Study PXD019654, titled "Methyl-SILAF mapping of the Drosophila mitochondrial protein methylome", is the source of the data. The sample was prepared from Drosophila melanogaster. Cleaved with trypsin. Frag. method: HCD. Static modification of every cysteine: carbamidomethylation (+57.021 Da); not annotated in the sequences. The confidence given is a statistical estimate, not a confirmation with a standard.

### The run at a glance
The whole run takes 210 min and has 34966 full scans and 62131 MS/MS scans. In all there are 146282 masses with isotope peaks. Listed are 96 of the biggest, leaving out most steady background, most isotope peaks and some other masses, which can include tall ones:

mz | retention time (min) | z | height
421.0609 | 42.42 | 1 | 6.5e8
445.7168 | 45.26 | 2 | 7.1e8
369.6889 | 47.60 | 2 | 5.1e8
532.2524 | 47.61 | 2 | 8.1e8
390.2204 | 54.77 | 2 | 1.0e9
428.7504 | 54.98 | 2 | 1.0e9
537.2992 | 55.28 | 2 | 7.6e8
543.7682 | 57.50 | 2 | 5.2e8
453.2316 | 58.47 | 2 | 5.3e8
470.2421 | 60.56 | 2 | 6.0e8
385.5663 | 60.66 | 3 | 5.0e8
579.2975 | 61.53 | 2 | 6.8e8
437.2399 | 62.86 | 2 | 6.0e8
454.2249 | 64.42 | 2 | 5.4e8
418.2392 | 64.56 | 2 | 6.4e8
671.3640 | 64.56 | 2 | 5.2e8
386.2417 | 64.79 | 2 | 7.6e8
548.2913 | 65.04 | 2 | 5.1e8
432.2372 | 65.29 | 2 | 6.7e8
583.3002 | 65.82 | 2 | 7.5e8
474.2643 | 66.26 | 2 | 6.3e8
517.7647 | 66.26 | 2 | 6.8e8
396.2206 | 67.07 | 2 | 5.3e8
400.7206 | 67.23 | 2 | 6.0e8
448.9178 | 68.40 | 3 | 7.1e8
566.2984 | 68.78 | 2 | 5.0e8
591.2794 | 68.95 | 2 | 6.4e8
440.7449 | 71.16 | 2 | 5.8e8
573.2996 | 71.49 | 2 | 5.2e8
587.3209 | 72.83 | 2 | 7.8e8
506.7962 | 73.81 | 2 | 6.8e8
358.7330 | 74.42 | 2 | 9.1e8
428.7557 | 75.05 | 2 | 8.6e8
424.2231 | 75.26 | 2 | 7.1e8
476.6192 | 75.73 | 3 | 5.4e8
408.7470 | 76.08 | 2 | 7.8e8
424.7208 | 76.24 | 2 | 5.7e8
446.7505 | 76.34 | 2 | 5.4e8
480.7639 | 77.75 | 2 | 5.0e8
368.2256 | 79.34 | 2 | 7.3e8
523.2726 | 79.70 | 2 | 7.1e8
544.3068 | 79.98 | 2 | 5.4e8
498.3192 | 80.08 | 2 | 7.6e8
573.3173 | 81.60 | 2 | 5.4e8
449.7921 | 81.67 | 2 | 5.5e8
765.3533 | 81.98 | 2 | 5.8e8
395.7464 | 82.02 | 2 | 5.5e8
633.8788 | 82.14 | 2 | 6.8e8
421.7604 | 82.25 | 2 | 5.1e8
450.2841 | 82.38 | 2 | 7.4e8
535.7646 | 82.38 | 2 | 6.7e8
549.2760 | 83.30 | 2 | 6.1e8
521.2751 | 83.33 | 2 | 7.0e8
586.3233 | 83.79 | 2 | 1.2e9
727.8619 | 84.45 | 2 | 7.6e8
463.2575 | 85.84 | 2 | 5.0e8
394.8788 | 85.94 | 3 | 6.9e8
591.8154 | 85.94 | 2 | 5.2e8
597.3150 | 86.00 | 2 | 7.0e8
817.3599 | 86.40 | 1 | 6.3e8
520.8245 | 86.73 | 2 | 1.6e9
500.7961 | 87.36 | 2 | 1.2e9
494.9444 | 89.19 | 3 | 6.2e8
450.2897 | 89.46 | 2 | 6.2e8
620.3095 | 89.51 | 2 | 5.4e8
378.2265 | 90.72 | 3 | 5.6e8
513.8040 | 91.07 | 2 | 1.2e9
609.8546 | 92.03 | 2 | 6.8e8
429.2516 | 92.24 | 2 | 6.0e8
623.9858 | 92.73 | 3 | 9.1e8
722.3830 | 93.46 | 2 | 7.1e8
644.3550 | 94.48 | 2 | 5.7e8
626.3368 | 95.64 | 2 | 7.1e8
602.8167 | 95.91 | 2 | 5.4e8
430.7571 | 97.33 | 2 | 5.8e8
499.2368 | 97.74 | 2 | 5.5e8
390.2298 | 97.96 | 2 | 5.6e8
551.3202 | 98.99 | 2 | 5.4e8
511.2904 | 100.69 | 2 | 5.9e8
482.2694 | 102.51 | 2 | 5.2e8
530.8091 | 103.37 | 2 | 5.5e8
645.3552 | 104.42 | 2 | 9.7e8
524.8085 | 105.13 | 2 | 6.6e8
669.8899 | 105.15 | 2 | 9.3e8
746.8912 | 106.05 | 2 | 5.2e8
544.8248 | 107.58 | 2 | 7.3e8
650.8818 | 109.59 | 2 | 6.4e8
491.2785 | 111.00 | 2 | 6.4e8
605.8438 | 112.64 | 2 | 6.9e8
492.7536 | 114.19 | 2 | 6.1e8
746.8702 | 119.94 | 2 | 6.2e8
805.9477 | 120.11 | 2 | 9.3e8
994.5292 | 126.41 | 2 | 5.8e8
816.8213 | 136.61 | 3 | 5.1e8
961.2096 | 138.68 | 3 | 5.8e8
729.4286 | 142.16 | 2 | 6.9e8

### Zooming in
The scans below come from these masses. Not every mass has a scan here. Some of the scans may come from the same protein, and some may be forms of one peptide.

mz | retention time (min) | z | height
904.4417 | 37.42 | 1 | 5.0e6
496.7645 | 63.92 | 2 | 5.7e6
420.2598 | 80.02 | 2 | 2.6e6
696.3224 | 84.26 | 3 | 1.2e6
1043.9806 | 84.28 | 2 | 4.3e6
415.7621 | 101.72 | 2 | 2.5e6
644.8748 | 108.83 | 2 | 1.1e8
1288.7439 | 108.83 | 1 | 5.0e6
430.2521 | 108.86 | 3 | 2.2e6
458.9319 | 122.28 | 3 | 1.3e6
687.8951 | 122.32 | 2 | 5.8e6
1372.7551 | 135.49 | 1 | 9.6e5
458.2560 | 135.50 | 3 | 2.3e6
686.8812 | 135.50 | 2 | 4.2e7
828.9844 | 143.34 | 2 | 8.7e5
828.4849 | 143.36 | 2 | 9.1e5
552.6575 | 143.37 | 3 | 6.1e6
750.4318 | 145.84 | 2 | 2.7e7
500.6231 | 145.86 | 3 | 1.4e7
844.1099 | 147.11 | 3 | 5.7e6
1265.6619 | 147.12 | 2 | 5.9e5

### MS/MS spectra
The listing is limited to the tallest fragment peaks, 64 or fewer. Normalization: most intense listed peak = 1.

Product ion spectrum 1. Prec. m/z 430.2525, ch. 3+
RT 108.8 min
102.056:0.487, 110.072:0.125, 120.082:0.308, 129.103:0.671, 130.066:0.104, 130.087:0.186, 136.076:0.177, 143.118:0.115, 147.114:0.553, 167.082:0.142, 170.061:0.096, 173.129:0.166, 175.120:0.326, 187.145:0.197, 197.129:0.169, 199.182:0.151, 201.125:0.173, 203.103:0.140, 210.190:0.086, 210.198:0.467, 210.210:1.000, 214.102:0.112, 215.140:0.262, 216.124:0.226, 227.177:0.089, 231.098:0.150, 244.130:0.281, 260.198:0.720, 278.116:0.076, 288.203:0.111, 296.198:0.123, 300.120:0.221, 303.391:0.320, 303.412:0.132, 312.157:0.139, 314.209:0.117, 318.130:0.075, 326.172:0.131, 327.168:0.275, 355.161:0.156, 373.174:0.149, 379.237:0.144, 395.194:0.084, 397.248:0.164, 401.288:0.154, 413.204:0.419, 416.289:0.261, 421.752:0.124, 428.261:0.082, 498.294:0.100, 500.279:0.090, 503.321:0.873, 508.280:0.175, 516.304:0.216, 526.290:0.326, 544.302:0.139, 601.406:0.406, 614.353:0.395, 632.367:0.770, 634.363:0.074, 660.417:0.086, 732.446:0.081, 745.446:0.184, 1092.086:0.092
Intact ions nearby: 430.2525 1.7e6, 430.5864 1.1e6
Annotated peaks: [(147.114, "y1 +K"), (260.198, "y2 +L"), (416.289, "y4 +GV"), (503.321, "y5 +S"), (632.367, "y6 +E"), (745.446, "y7 +L"), (215.140, "b2 +LT"), (544.302, "b5 +ESL"), (129.103, "y1-H2O"), (130.087, "y1-NH3"), (614.353, "y6-H2O"), (197.129, "b2-H2O"), (326.172, "b3-H2O"), (413.204, "b4-H2O"), (526.290, "b5-H2O"), (187.145, "a2"), (516.304, "a5"), (244.130, "internal-SGV"), (296.198, "internal-SLL-H2O"), (300.120, "internal-TES-H2O"), (314.209, "internal-SLL"), (318.130, "internal-TES"), (373.174, "internal-ESGV"), (102.056, "imm. E")]
First choice: LTESLLESGVLK
Match probability: 99%
Protein: Aminomethyltransferase (Gcst, Q5BII9)

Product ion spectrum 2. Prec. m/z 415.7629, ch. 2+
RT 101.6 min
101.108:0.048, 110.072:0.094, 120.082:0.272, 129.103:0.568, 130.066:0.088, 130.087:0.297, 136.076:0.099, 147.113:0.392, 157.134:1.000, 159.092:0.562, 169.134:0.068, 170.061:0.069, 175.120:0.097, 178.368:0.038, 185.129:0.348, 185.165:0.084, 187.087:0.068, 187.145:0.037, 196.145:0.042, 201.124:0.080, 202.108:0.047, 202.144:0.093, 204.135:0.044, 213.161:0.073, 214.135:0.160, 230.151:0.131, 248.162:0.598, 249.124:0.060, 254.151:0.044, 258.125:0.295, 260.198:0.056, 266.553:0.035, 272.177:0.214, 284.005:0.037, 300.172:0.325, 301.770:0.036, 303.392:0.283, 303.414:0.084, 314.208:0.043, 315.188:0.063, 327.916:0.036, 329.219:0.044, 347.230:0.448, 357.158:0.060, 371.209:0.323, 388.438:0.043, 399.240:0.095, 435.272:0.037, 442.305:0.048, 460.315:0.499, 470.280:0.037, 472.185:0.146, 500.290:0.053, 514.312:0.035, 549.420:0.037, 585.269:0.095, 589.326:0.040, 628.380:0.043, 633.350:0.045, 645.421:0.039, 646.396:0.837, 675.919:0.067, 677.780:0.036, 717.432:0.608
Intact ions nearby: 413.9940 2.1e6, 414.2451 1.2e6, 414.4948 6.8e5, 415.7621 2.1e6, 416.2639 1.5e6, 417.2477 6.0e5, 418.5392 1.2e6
Annotated peaks: [(147.113, "y1 +K"), (248.162, "y2 +T"), (347.230, "y3 +V"), (460.315, "y4 +L"), (646.396, "y5 +W"), (717.432, "y6 +A"), (185.129, "b2 +LA"), (371.209, "b3 +W"), (129.103, "y1-H2O"), (130.087, "y1-NH3"), (230.151, "y2-H2O"), (329.219, "y3-H2O"), (442.305, "y4-H2O"), (628.380, "y5-H2O"), (315.188, "y5-NH3^2"), (157.134, "a2"), (185.165, "internal-LV-CO"), (201.124, "internal-VT"), (213.161, "internal-LV"), (258.125, "internal-AW"), (272.177, "internal-WL-CO"), (300.172, "internal-WL"), (314.208, "internal-LVT"), (399.240, "internal-WLV"), (470.280, "internal-AWLV"), (500.290, "internal-WLVT"), (101.108, "imm. K"), (159.092, "imm. W")]
First choice: LAWLVTK
Match probability: 99%
Protein: Aminomethyltransferase (Gcst, Q5BII9)

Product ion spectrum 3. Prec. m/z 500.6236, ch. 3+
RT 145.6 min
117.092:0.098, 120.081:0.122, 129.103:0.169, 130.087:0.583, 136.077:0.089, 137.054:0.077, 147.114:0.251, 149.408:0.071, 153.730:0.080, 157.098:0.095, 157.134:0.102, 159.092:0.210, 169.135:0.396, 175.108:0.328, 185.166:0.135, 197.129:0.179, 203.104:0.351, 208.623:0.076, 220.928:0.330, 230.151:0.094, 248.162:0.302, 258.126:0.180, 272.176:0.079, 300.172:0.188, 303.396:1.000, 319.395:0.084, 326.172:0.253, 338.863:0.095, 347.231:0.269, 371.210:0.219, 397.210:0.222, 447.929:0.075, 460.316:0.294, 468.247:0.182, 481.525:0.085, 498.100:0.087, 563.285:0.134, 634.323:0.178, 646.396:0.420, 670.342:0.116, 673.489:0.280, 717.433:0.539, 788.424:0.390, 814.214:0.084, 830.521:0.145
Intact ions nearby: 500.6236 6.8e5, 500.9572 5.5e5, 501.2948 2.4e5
Against scan 2, this peptide measures about 669.34 Da heavier. Recurring here: that scan's y1, y2, y3, y4, y5 and y6.
Annotated peaks: [(147.114, "y1 +K"), (248.162, "y2 +T"), (347.231, "y3 +V"), (460.316, "y4 +L"), (646.396, "y5 +W"), (717.433, "y6 +A"), (830.521, "y7 +L"), (203.104, "b2 +TT"), (670.342, "b7"), (129.103, "y1-H2O"), (130.087, "y1-NH3"), (230.151, "y2-H2O"), (175.108, "a2"), (169.135, "internal-PV-CO"), (197.129, "internal-PV"), (258.126, "internal-AW"), (272.176, "internal-WL-CO"), (300.172, "internal-WL"), (326.172, "internal-PVE"), (371.210, "internal-LAW"), (397.210, "internal-PVEA"), (468.247, "internal-PVEAA"), (159.092, "imm. W")]
First choice: TTPVEAALAWLVTK
Match probability: 99%
Protein: Aminomethyltransferase (Gcst, Q5BII9)

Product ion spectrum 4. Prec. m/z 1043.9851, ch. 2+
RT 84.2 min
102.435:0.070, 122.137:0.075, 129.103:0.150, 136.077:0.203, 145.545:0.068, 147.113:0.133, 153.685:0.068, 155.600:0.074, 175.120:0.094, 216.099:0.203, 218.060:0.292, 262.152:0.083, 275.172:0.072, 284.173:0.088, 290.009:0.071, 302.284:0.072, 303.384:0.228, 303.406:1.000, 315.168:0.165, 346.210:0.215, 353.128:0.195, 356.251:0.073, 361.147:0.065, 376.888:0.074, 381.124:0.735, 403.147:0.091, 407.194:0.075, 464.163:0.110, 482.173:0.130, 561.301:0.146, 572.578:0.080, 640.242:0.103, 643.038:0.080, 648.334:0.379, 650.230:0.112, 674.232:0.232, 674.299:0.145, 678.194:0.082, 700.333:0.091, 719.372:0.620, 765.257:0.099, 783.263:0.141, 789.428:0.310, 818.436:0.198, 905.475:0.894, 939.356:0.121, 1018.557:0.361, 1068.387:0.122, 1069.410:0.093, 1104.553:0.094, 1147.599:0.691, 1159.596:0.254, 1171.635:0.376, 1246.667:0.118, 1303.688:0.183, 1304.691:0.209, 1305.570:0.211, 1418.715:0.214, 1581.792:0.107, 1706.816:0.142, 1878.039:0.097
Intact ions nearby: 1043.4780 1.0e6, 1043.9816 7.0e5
Annotated peaks: [(147.113, "y1 +K"), (275.172, "y2 +Q"), (346.210, "y3 +A"), (561.301, "y5 +SQ"), (648.334, "y6 +S"), (719.372, "y7 +A"), (818.436, "y8 +V"), (905.475, "y9 +S"), (1018.557, "y10 +I"), (1147.599, "y11 +E"), (1246.667, "y12 +V"), (1303.688, "y13 +G"), (1418.715, "y14 +D"), (218.060, "b2 +CG"), (381.124, "b3 +Y"), (482.173, "b4 +T"), (783.263, "b7 +GED"), (939.356, "b9 +GV"), (129.103, "y1-H2O"), (464.163, "b4-H2O"), (650.230, "b6-H2O"), (765.257, "b7-H2O"), (353.128, "a3"), (216.099, "internal-SQ"), (403.147, "internal-TGED"), (136.077, "imm. Y"), (1304.691, "y13 13C")]
First choice: CGYTGEDGVEISVASSQAQK as its M+1 isotope
Match probability: 99%
Protein: Aminomethyltransferase (Gcst, Q5BII9)

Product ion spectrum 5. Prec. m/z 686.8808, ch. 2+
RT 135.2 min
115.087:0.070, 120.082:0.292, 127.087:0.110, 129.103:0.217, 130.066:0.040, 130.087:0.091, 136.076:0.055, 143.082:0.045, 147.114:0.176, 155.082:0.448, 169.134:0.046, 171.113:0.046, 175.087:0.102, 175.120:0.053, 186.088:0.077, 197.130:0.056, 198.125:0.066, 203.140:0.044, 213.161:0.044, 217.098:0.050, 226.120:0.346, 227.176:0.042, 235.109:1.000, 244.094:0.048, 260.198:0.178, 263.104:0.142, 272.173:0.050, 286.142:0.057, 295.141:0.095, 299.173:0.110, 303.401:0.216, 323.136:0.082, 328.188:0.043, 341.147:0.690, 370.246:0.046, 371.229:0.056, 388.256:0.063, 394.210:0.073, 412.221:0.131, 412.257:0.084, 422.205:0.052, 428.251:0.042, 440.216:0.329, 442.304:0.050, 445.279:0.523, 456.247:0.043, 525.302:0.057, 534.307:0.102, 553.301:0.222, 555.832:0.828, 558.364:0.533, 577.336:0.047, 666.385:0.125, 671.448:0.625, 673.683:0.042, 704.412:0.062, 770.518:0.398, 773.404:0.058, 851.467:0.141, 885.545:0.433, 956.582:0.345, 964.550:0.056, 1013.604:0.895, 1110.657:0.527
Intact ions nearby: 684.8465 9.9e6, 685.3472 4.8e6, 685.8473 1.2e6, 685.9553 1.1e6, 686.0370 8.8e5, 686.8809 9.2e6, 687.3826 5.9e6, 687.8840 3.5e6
Annotated peaks: [(147.114, "y1 +K"), (260.198, "y2 +L"), (388.256, "y3 +Q"), (445.279, "y4 +G"), (558.364, "y5 +L"), (671.448, "y6 +I"), (770.518, "y7 +V"), (885.545, "y8 +D"), (956.582, "y9 +A"), (1013.604, "y10 +G"), (1110.657, "y11 +P"), (555.832, "y11^2"), (263.104, "b2 +DF"), (129.103, "y1-H2O"), (130.087, "y1-NH3"), (370.246, "y3-H2O"), (371.229, "y3-NH3"), (428.251, "y4-NH3"), (235.109, "a2"), (127.087, "internal-PG-CO"), (155.082, "internal-PG"), (171.113, "internal-LG"), (186.088, "internal-GQ"), (213.161, "internal-VI"), (226.120, "internal-PGA"), (227.176, "internal-IL"), (244.094, "internal-GAD"), (286.142, "internal-ADV"), (299.173, "internal-LGQ"), (328.188, "internal-DVI"), (341.147, "internal-PGAD"), (412.257, "internal-ILGQ"), (440.216, "internal-PGADV"), (553.301, "internal-PGADVI"), (120.082, "imm. F")]
First choice: DFPGADVILGQLK
Match probability: 99%
Protein: Aminomethyltransferase (Gcst, Q5BII9)

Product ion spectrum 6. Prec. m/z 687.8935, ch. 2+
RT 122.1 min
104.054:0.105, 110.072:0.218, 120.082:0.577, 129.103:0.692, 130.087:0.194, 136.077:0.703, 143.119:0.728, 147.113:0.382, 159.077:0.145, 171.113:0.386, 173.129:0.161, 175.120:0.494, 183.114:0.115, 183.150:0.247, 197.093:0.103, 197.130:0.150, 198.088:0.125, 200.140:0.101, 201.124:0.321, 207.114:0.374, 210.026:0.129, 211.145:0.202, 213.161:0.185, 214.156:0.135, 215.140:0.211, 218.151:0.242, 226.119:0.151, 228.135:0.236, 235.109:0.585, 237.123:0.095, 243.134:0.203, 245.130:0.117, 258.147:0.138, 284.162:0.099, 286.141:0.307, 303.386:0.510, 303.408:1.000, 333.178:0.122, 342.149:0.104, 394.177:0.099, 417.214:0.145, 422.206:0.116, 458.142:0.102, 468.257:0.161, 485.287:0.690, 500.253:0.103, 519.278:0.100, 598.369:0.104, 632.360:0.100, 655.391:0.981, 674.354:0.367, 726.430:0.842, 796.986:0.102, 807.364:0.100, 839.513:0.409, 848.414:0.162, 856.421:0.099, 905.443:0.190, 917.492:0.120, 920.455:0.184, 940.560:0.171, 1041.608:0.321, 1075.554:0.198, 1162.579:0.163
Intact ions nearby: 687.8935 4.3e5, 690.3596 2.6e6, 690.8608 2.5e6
Annotated peaks: [(175.120, "y1 +R"), (485.287, "y4 +PNV"), (598.369, "y5 +I"), (655.391, "y6 +G"), (726.430, "y7 +A"), (839.513, "y8 +L"), (940.560, "y9 +T"), (1041.608, "y10 +T"), (235.109, "b2 +SF"), (468.257, "y4-NH3"), (417.214, "b4-H2O"), (207.114, "a2"), (120.082, "imm. F")]
First choice: SFVTTLAGIPNVR
Match probability: 99%
Protein: Aminomethyltransferase (Gcst, Q5BII9)

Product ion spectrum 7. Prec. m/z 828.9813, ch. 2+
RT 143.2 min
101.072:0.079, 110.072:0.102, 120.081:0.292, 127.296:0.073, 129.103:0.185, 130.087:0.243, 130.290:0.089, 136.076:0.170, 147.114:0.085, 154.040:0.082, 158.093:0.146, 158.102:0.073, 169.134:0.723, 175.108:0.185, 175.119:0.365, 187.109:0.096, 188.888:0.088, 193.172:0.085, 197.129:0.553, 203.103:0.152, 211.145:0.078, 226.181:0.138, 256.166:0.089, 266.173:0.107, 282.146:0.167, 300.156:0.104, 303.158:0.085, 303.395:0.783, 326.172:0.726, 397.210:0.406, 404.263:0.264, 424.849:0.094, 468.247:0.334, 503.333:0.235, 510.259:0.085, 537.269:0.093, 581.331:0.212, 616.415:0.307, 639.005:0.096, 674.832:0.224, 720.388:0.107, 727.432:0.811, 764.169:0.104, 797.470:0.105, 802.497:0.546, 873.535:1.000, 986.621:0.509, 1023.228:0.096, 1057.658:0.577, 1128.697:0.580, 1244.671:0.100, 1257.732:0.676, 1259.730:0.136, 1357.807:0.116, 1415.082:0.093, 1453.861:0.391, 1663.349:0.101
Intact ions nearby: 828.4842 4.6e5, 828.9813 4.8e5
Annotated peaks: [(175.119, "y1 +R"), (404.263, "y3 +TK"), (503.333, "y4 +V"), (616.415, "y5 +L"), (802.497, "y6 +W"), (873.535, "y7 +A"), (986.621, "y8 +L"), (1057.658, "y9 +A"), (1128.697, "y10 +A"), (1257.732, "y11 +E"), (1453.861, "y13 +PV"), (727.432, "y13^2"), (203.103, "b2 +TT"), (300.156, "b3 +P"), (158.093, "y1-NH3"), (282.146, "b3-H2O"), (510.259, "b5-H2O"), (175.108, "a2"), (169.134, "internal-PV-CO"), (197.129, "internal-PV"), (256.166, "internal-AAL"), (326.172, "internal-PVE"), (397.210, "internal-PVEA"), (468.247, "internal-PVEAA"), (581.331, "internal-PVEAAL")]
First choice: TTPVEAALAWLVTKR as its M+1 isotope
Match probability: 99%
Protein: Aminomethyltransferase (Gcst, Q5BII9)

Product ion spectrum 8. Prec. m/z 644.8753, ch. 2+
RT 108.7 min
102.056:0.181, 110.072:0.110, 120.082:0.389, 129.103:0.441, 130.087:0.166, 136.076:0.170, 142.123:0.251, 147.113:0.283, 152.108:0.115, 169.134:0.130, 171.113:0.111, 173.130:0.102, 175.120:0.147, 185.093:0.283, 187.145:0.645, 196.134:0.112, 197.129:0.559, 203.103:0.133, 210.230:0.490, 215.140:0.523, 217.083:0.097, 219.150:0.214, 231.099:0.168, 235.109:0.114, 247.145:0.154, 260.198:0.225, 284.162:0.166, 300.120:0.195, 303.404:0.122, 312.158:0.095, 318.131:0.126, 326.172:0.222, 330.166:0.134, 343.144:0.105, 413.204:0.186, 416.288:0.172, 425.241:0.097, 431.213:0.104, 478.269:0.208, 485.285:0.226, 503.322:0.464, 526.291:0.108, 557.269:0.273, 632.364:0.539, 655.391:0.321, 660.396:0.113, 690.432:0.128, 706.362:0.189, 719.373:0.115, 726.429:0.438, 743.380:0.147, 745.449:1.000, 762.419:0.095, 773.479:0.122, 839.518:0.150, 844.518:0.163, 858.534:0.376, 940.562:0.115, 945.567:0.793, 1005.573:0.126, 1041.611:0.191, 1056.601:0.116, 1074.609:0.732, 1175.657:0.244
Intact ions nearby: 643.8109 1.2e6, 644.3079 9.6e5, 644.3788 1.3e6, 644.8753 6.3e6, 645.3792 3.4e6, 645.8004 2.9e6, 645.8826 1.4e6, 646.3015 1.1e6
Same neutral mass as scan 1, at another charge and at about the same time. Shared peaks include that scan's b2, y1, y2, y4, y5, y6 and y7.
Annotated peaks: [(147.113, "y1 +K"), (260.198, "y2 +L"), (416.288, "y4 +GV"), (503.322, "y5 +S"), (632.364, "y6 +E"), (745.449, "y7 +L"), (858.534, "y8 +L"), (945.567, "y9 +S"), (1074.609, "y10 +E"), (1175.657, "y11 +T"), (215.140, "b2 +LT"), (431.213, "b4 +ES"), (129.103, "y1-H2O"), (130.087, "y1-NH3"), (1056.601, "y10-H2O"), (197.129, "b2-H2O"), (326.172, "b3-H2O"), (413.204, "b4-H2O"), (526.291, "b5-H2O"), (187.145, "a2"), (203.103, "internal-TE-CO"), (217.083, "internal-ES"), (231.099, "internal-TE"), (300.120, "internal-TES-H2O"), (312.158, "internal-ESL-H2O"), (318.131, "internal-TES"), (330.166, "internal-ESL"), (102.056, "imm. E")]
First choice: LTESLLESGVLK
Match probability: 99%
Protein: Aminomethyltransferase (Gcst, Q5BII9)

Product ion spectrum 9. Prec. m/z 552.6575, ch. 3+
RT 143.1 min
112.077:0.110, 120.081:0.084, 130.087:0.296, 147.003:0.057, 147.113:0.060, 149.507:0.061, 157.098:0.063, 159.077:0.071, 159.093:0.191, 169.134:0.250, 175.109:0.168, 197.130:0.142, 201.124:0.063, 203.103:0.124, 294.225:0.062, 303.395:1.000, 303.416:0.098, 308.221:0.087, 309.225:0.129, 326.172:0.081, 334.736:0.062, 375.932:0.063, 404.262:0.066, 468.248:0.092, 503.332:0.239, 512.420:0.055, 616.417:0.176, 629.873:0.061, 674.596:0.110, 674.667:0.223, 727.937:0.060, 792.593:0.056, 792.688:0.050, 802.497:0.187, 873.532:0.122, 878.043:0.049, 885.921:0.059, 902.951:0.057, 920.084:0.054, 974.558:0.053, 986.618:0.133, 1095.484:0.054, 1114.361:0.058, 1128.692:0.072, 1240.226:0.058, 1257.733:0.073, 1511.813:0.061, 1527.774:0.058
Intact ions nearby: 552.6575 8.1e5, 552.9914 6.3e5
Against scan 3, the neutral mass is about 156.10 Da heavier. Recurring here: that scan's b2. Shifted by that mass: that scan's y2 to 404.262 (y3 here), y3 to 503.332 (y4 here), y4 to 616.417 (y5 here), y5 to 802.497 (y6 here), y6 to 873.532 (y7 here).
Annotated peaks: [(404.262, "y3 +TKR"), (503.332, "y4 +V"), (616.417, "y5 +L"), (802.497, "y6 +W"), (873.532, "y7 +A"), (986.618, "y8 +L"), (1128.692, "y10 +AA"), (1257.733, "y11 +E"), (203.103, "b2 +TT"), (175.109, "a2"), (326.172, "internal-PVE"), (468.248, "internal-PVEAA"), (159.093, "imm. W")]
First choice: TTPVEAALAWLVTKR
Match probability: 99%
Protein: Aminomethyltransferase (Gcst, Q5BII9)

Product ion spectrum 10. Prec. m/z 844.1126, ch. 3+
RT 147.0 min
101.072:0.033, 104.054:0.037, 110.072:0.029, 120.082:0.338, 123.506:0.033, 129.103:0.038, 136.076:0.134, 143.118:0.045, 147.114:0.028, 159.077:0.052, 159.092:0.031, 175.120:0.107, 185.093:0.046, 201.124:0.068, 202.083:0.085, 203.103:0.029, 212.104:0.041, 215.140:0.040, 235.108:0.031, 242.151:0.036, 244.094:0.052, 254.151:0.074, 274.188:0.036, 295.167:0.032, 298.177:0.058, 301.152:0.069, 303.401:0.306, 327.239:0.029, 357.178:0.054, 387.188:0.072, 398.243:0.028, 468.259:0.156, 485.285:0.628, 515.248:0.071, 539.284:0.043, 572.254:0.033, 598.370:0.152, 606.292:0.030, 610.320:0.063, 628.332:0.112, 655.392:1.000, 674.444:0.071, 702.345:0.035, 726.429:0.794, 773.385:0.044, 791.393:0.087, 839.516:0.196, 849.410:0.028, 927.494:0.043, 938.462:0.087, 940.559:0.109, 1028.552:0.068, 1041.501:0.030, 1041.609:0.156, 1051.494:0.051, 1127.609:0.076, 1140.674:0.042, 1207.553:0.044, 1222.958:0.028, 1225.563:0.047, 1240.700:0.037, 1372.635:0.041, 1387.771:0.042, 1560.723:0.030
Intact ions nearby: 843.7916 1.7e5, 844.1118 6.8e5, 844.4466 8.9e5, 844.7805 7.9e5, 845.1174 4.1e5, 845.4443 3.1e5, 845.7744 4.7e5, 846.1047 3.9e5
Compared with scan 6, the neutral mass is about 1155.54 Da heavier. Recurring here: scan 6's y1, y4, y5, y6, y7, y8, y9 and y10.
Annotated peaks: [(175.120, "y1 +R"), (274.188, "y2 +V"), (485.285, "y4 +PN"), (598.370, "y5 +I"), (655.392, "y6 +G"), (726.429, "y7 +A"), (839.516, "y8 +L"), (940.559, "y9 +T"), (1041.609, "y10 +T"), (1140.674, "y11 +V"), (159.077, "b2 +AS"), (387.188, "b4 +LD"), (515.248, "b5 +Q"), (628.332, "b6 +L"), (791.393, "b7 +Y"), (938.462, "b8 +F"), (468.259, "y4-NH3"), (254.151, "b3-H2O"), (610.320, "b6-H2O"), (773.385, "b7-H2O"), (1051.494, "b9-H2O"), (1225.563, "b11-H2O"), (1372.635, "b12-H2O"), (185.093, "internal-TT-H2O"), (201.124, "internal-SL"), (203.103, "internal-TT"), (212.104, "internal-PN"), (215.140, "internal-TL"), (235.108, "internal-SF"), (242.151, "internal-QL"), (244.094, "internal-DQ"), (357.178, "internal-LDQ"), (101.072, "imm. Q"), (104.054, "imm. M"), (120.082, "imm. F"), (136.076, "imm. Y")]
First choice: ASLDQLYFMSSFVTTLAGIPNVR
Match probability: 99%
Protein: Aminomethyltransferase (Gcst, Q5BII9)

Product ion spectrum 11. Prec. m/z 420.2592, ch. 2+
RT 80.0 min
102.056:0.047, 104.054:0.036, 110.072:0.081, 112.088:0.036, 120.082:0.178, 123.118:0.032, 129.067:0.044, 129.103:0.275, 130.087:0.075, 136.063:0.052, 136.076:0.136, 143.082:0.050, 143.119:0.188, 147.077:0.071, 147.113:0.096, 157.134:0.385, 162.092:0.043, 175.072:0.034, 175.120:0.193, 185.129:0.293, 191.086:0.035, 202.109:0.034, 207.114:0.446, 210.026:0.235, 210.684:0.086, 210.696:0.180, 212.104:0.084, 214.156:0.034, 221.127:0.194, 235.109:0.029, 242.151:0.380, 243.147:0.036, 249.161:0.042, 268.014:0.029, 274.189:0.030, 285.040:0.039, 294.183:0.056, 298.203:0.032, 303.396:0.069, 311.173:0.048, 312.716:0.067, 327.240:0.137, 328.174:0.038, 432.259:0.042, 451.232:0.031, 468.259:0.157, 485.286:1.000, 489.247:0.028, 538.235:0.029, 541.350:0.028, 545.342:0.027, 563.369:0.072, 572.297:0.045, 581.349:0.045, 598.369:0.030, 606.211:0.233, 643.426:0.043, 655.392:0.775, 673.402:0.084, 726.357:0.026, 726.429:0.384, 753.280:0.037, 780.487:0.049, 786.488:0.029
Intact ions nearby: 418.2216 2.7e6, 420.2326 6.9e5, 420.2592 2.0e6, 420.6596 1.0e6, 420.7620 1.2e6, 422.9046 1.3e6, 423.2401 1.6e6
Against scan 6, the neutral mass is about 535.27 Da lighter. Recurring here: that scan's y1, y4, y5, y6 and y7.
Annotated peaks: [(175.120, "y1 +R"), (274.189, "y2 +V"), (485.286, "y4 +PN"), (243.147, "y4^2"), (598.369, "y5 +I"), (655.392, "y6 +G"), (726.429, "y7 +A"), (185.129, "b2 +LA"), (242.151, "b3 +G"), (468.259, "y4-NH3"), (581.349, "y5-NH3"), (157.134, "a2"), (214.156, "a3"), (129.067, "internal-AG"), (212.104, "internal-PN"), (311.173, "internal-PNV"), (112.088, "imm. R-NH3")]
First choice: LAGIPNVR
Match probability: 99%
Protein: Aminomethyltransferase (Gcst, Q5BII9)

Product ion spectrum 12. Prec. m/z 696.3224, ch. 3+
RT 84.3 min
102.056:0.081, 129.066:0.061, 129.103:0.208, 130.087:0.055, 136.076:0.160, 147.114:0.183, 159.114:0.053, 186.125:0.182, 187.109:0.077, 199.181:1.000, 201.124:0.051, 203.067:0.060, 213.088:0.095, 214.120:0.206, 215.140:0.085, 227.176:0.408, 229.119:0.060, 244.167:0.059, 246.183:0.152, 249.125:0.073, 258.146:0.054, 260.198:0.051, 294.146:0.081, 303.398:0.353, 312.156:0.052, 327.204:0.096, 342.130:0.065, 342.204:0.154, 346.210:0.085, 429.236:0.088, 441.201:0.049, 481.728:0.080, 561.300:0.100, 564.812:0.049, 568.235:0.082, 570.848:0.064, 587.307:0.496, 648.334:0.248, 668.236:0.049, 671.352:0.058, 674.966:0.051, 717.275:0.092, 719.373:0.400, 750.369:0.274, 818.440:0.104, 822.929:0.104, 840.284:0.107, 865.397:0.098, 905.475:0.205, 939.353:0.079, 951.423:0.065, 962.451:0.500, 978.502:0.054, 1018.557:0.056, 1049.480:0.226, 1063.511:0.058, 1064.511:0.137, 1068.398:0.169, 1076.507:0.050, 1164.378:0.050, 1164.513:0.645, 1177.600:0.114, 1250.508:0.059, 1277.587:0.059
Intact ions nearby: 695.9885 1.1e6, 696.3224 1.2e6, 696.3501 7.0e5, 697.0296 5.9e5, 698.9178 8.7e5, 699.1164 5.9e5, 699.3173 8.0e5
Annotated peaks: [(147.114, "y1 +K"), (346.210, "y3 +AQ"), (561.300, "y5 +SQ"), (648.334, "y6 +S"), (719.373, "y7 +A"), (818.440, "y8 +V"), (905.475, "y9 +S"), (1018.557, "y10 +I"), (668.236, "b6"), (840.284, "b8 +DG"), (939.353, "b9 +V"), (1068.398, "b10 +E"), (129.103, "y1-H2O"), (130.087, "y1-NH3"), (258.146, "y2-NH3"), (1250.508, "b12-H2O"), (342.204, "internal-VEI"), (429.236, "internal-VEIS"), (102.056, "imm. E"), (136.076, "imm. Y")]
First choice: CGYTGEDGVEISVASSQAQK as its M+1 isotope
Match probability: 99%
Protein: Aminomethyltransferase (Gcst, Q5BII9)

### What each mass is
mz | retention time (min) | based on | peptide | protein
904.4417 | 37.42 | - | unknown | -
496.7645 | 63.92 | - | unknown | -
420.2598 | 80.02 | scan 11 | LAGIPNVR | Gcst
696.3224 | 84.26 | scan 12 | CGYTGEDGVEISVASSQAQK as its M+1 isotope | Gcst
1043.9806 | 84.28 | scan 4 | CGYTGEDGVEISVASSQAQK as its M+1 isotope | Gcst
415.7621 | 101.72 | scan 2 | LAWLVTK | Gcst
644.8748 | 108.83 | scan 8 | LTESLLESGVLK | Gcst
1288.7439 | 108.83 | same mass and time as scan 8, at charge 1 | LTESLLESGVLK | Gcst
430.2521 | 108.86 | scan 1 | LTESLLESGVLK | Gcst
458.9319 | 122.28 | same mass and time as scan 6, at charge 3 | SFVTTLAGIPNVR | Gcst
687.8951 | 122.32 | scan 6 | SFVTTLAGIPNVR | Gcst
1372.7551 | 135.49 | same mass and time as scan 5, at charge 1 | DFPGADVILGQLK | Gcst
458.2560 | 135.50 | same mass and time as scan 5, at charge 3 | DFPGADVILGQLK | Gcst
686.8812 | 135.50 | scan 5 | DFPGADVILGQLK | Gcst
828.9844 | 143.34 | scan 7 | TTPVEAALAWLVTKR as its M+1 isotope | Gcst
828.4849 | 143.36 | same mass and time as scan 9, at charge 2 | TTPVEAALAWLVTKR | Gcst
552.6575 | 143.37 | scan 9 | TTPVEAALAWLVTKR | Gcst
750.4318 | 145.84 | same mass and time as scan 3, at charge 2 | TTPVEAALAWLVTK | Gcst
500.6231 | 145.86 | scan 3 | TTPVEAALAWLVTK | Gcst
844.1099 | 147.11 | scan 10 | ASLDQLYFMSSFVTTLAGIPNVR | Gcst
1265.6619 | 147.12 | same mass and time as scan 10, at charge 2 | ASLDQLYFMSSFVTTLAGIPNVR | Gcst

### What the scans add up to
- Scans 1, 2, 3, 4, 5, 6, 7, 8, 9, 10, 11 and 12: 9 peptides of Aminomethyltransferase (Gcst, Q5BII9). These scans cover residues 199-221, 225-256, 283-297 and 303-315 of its 409 residues.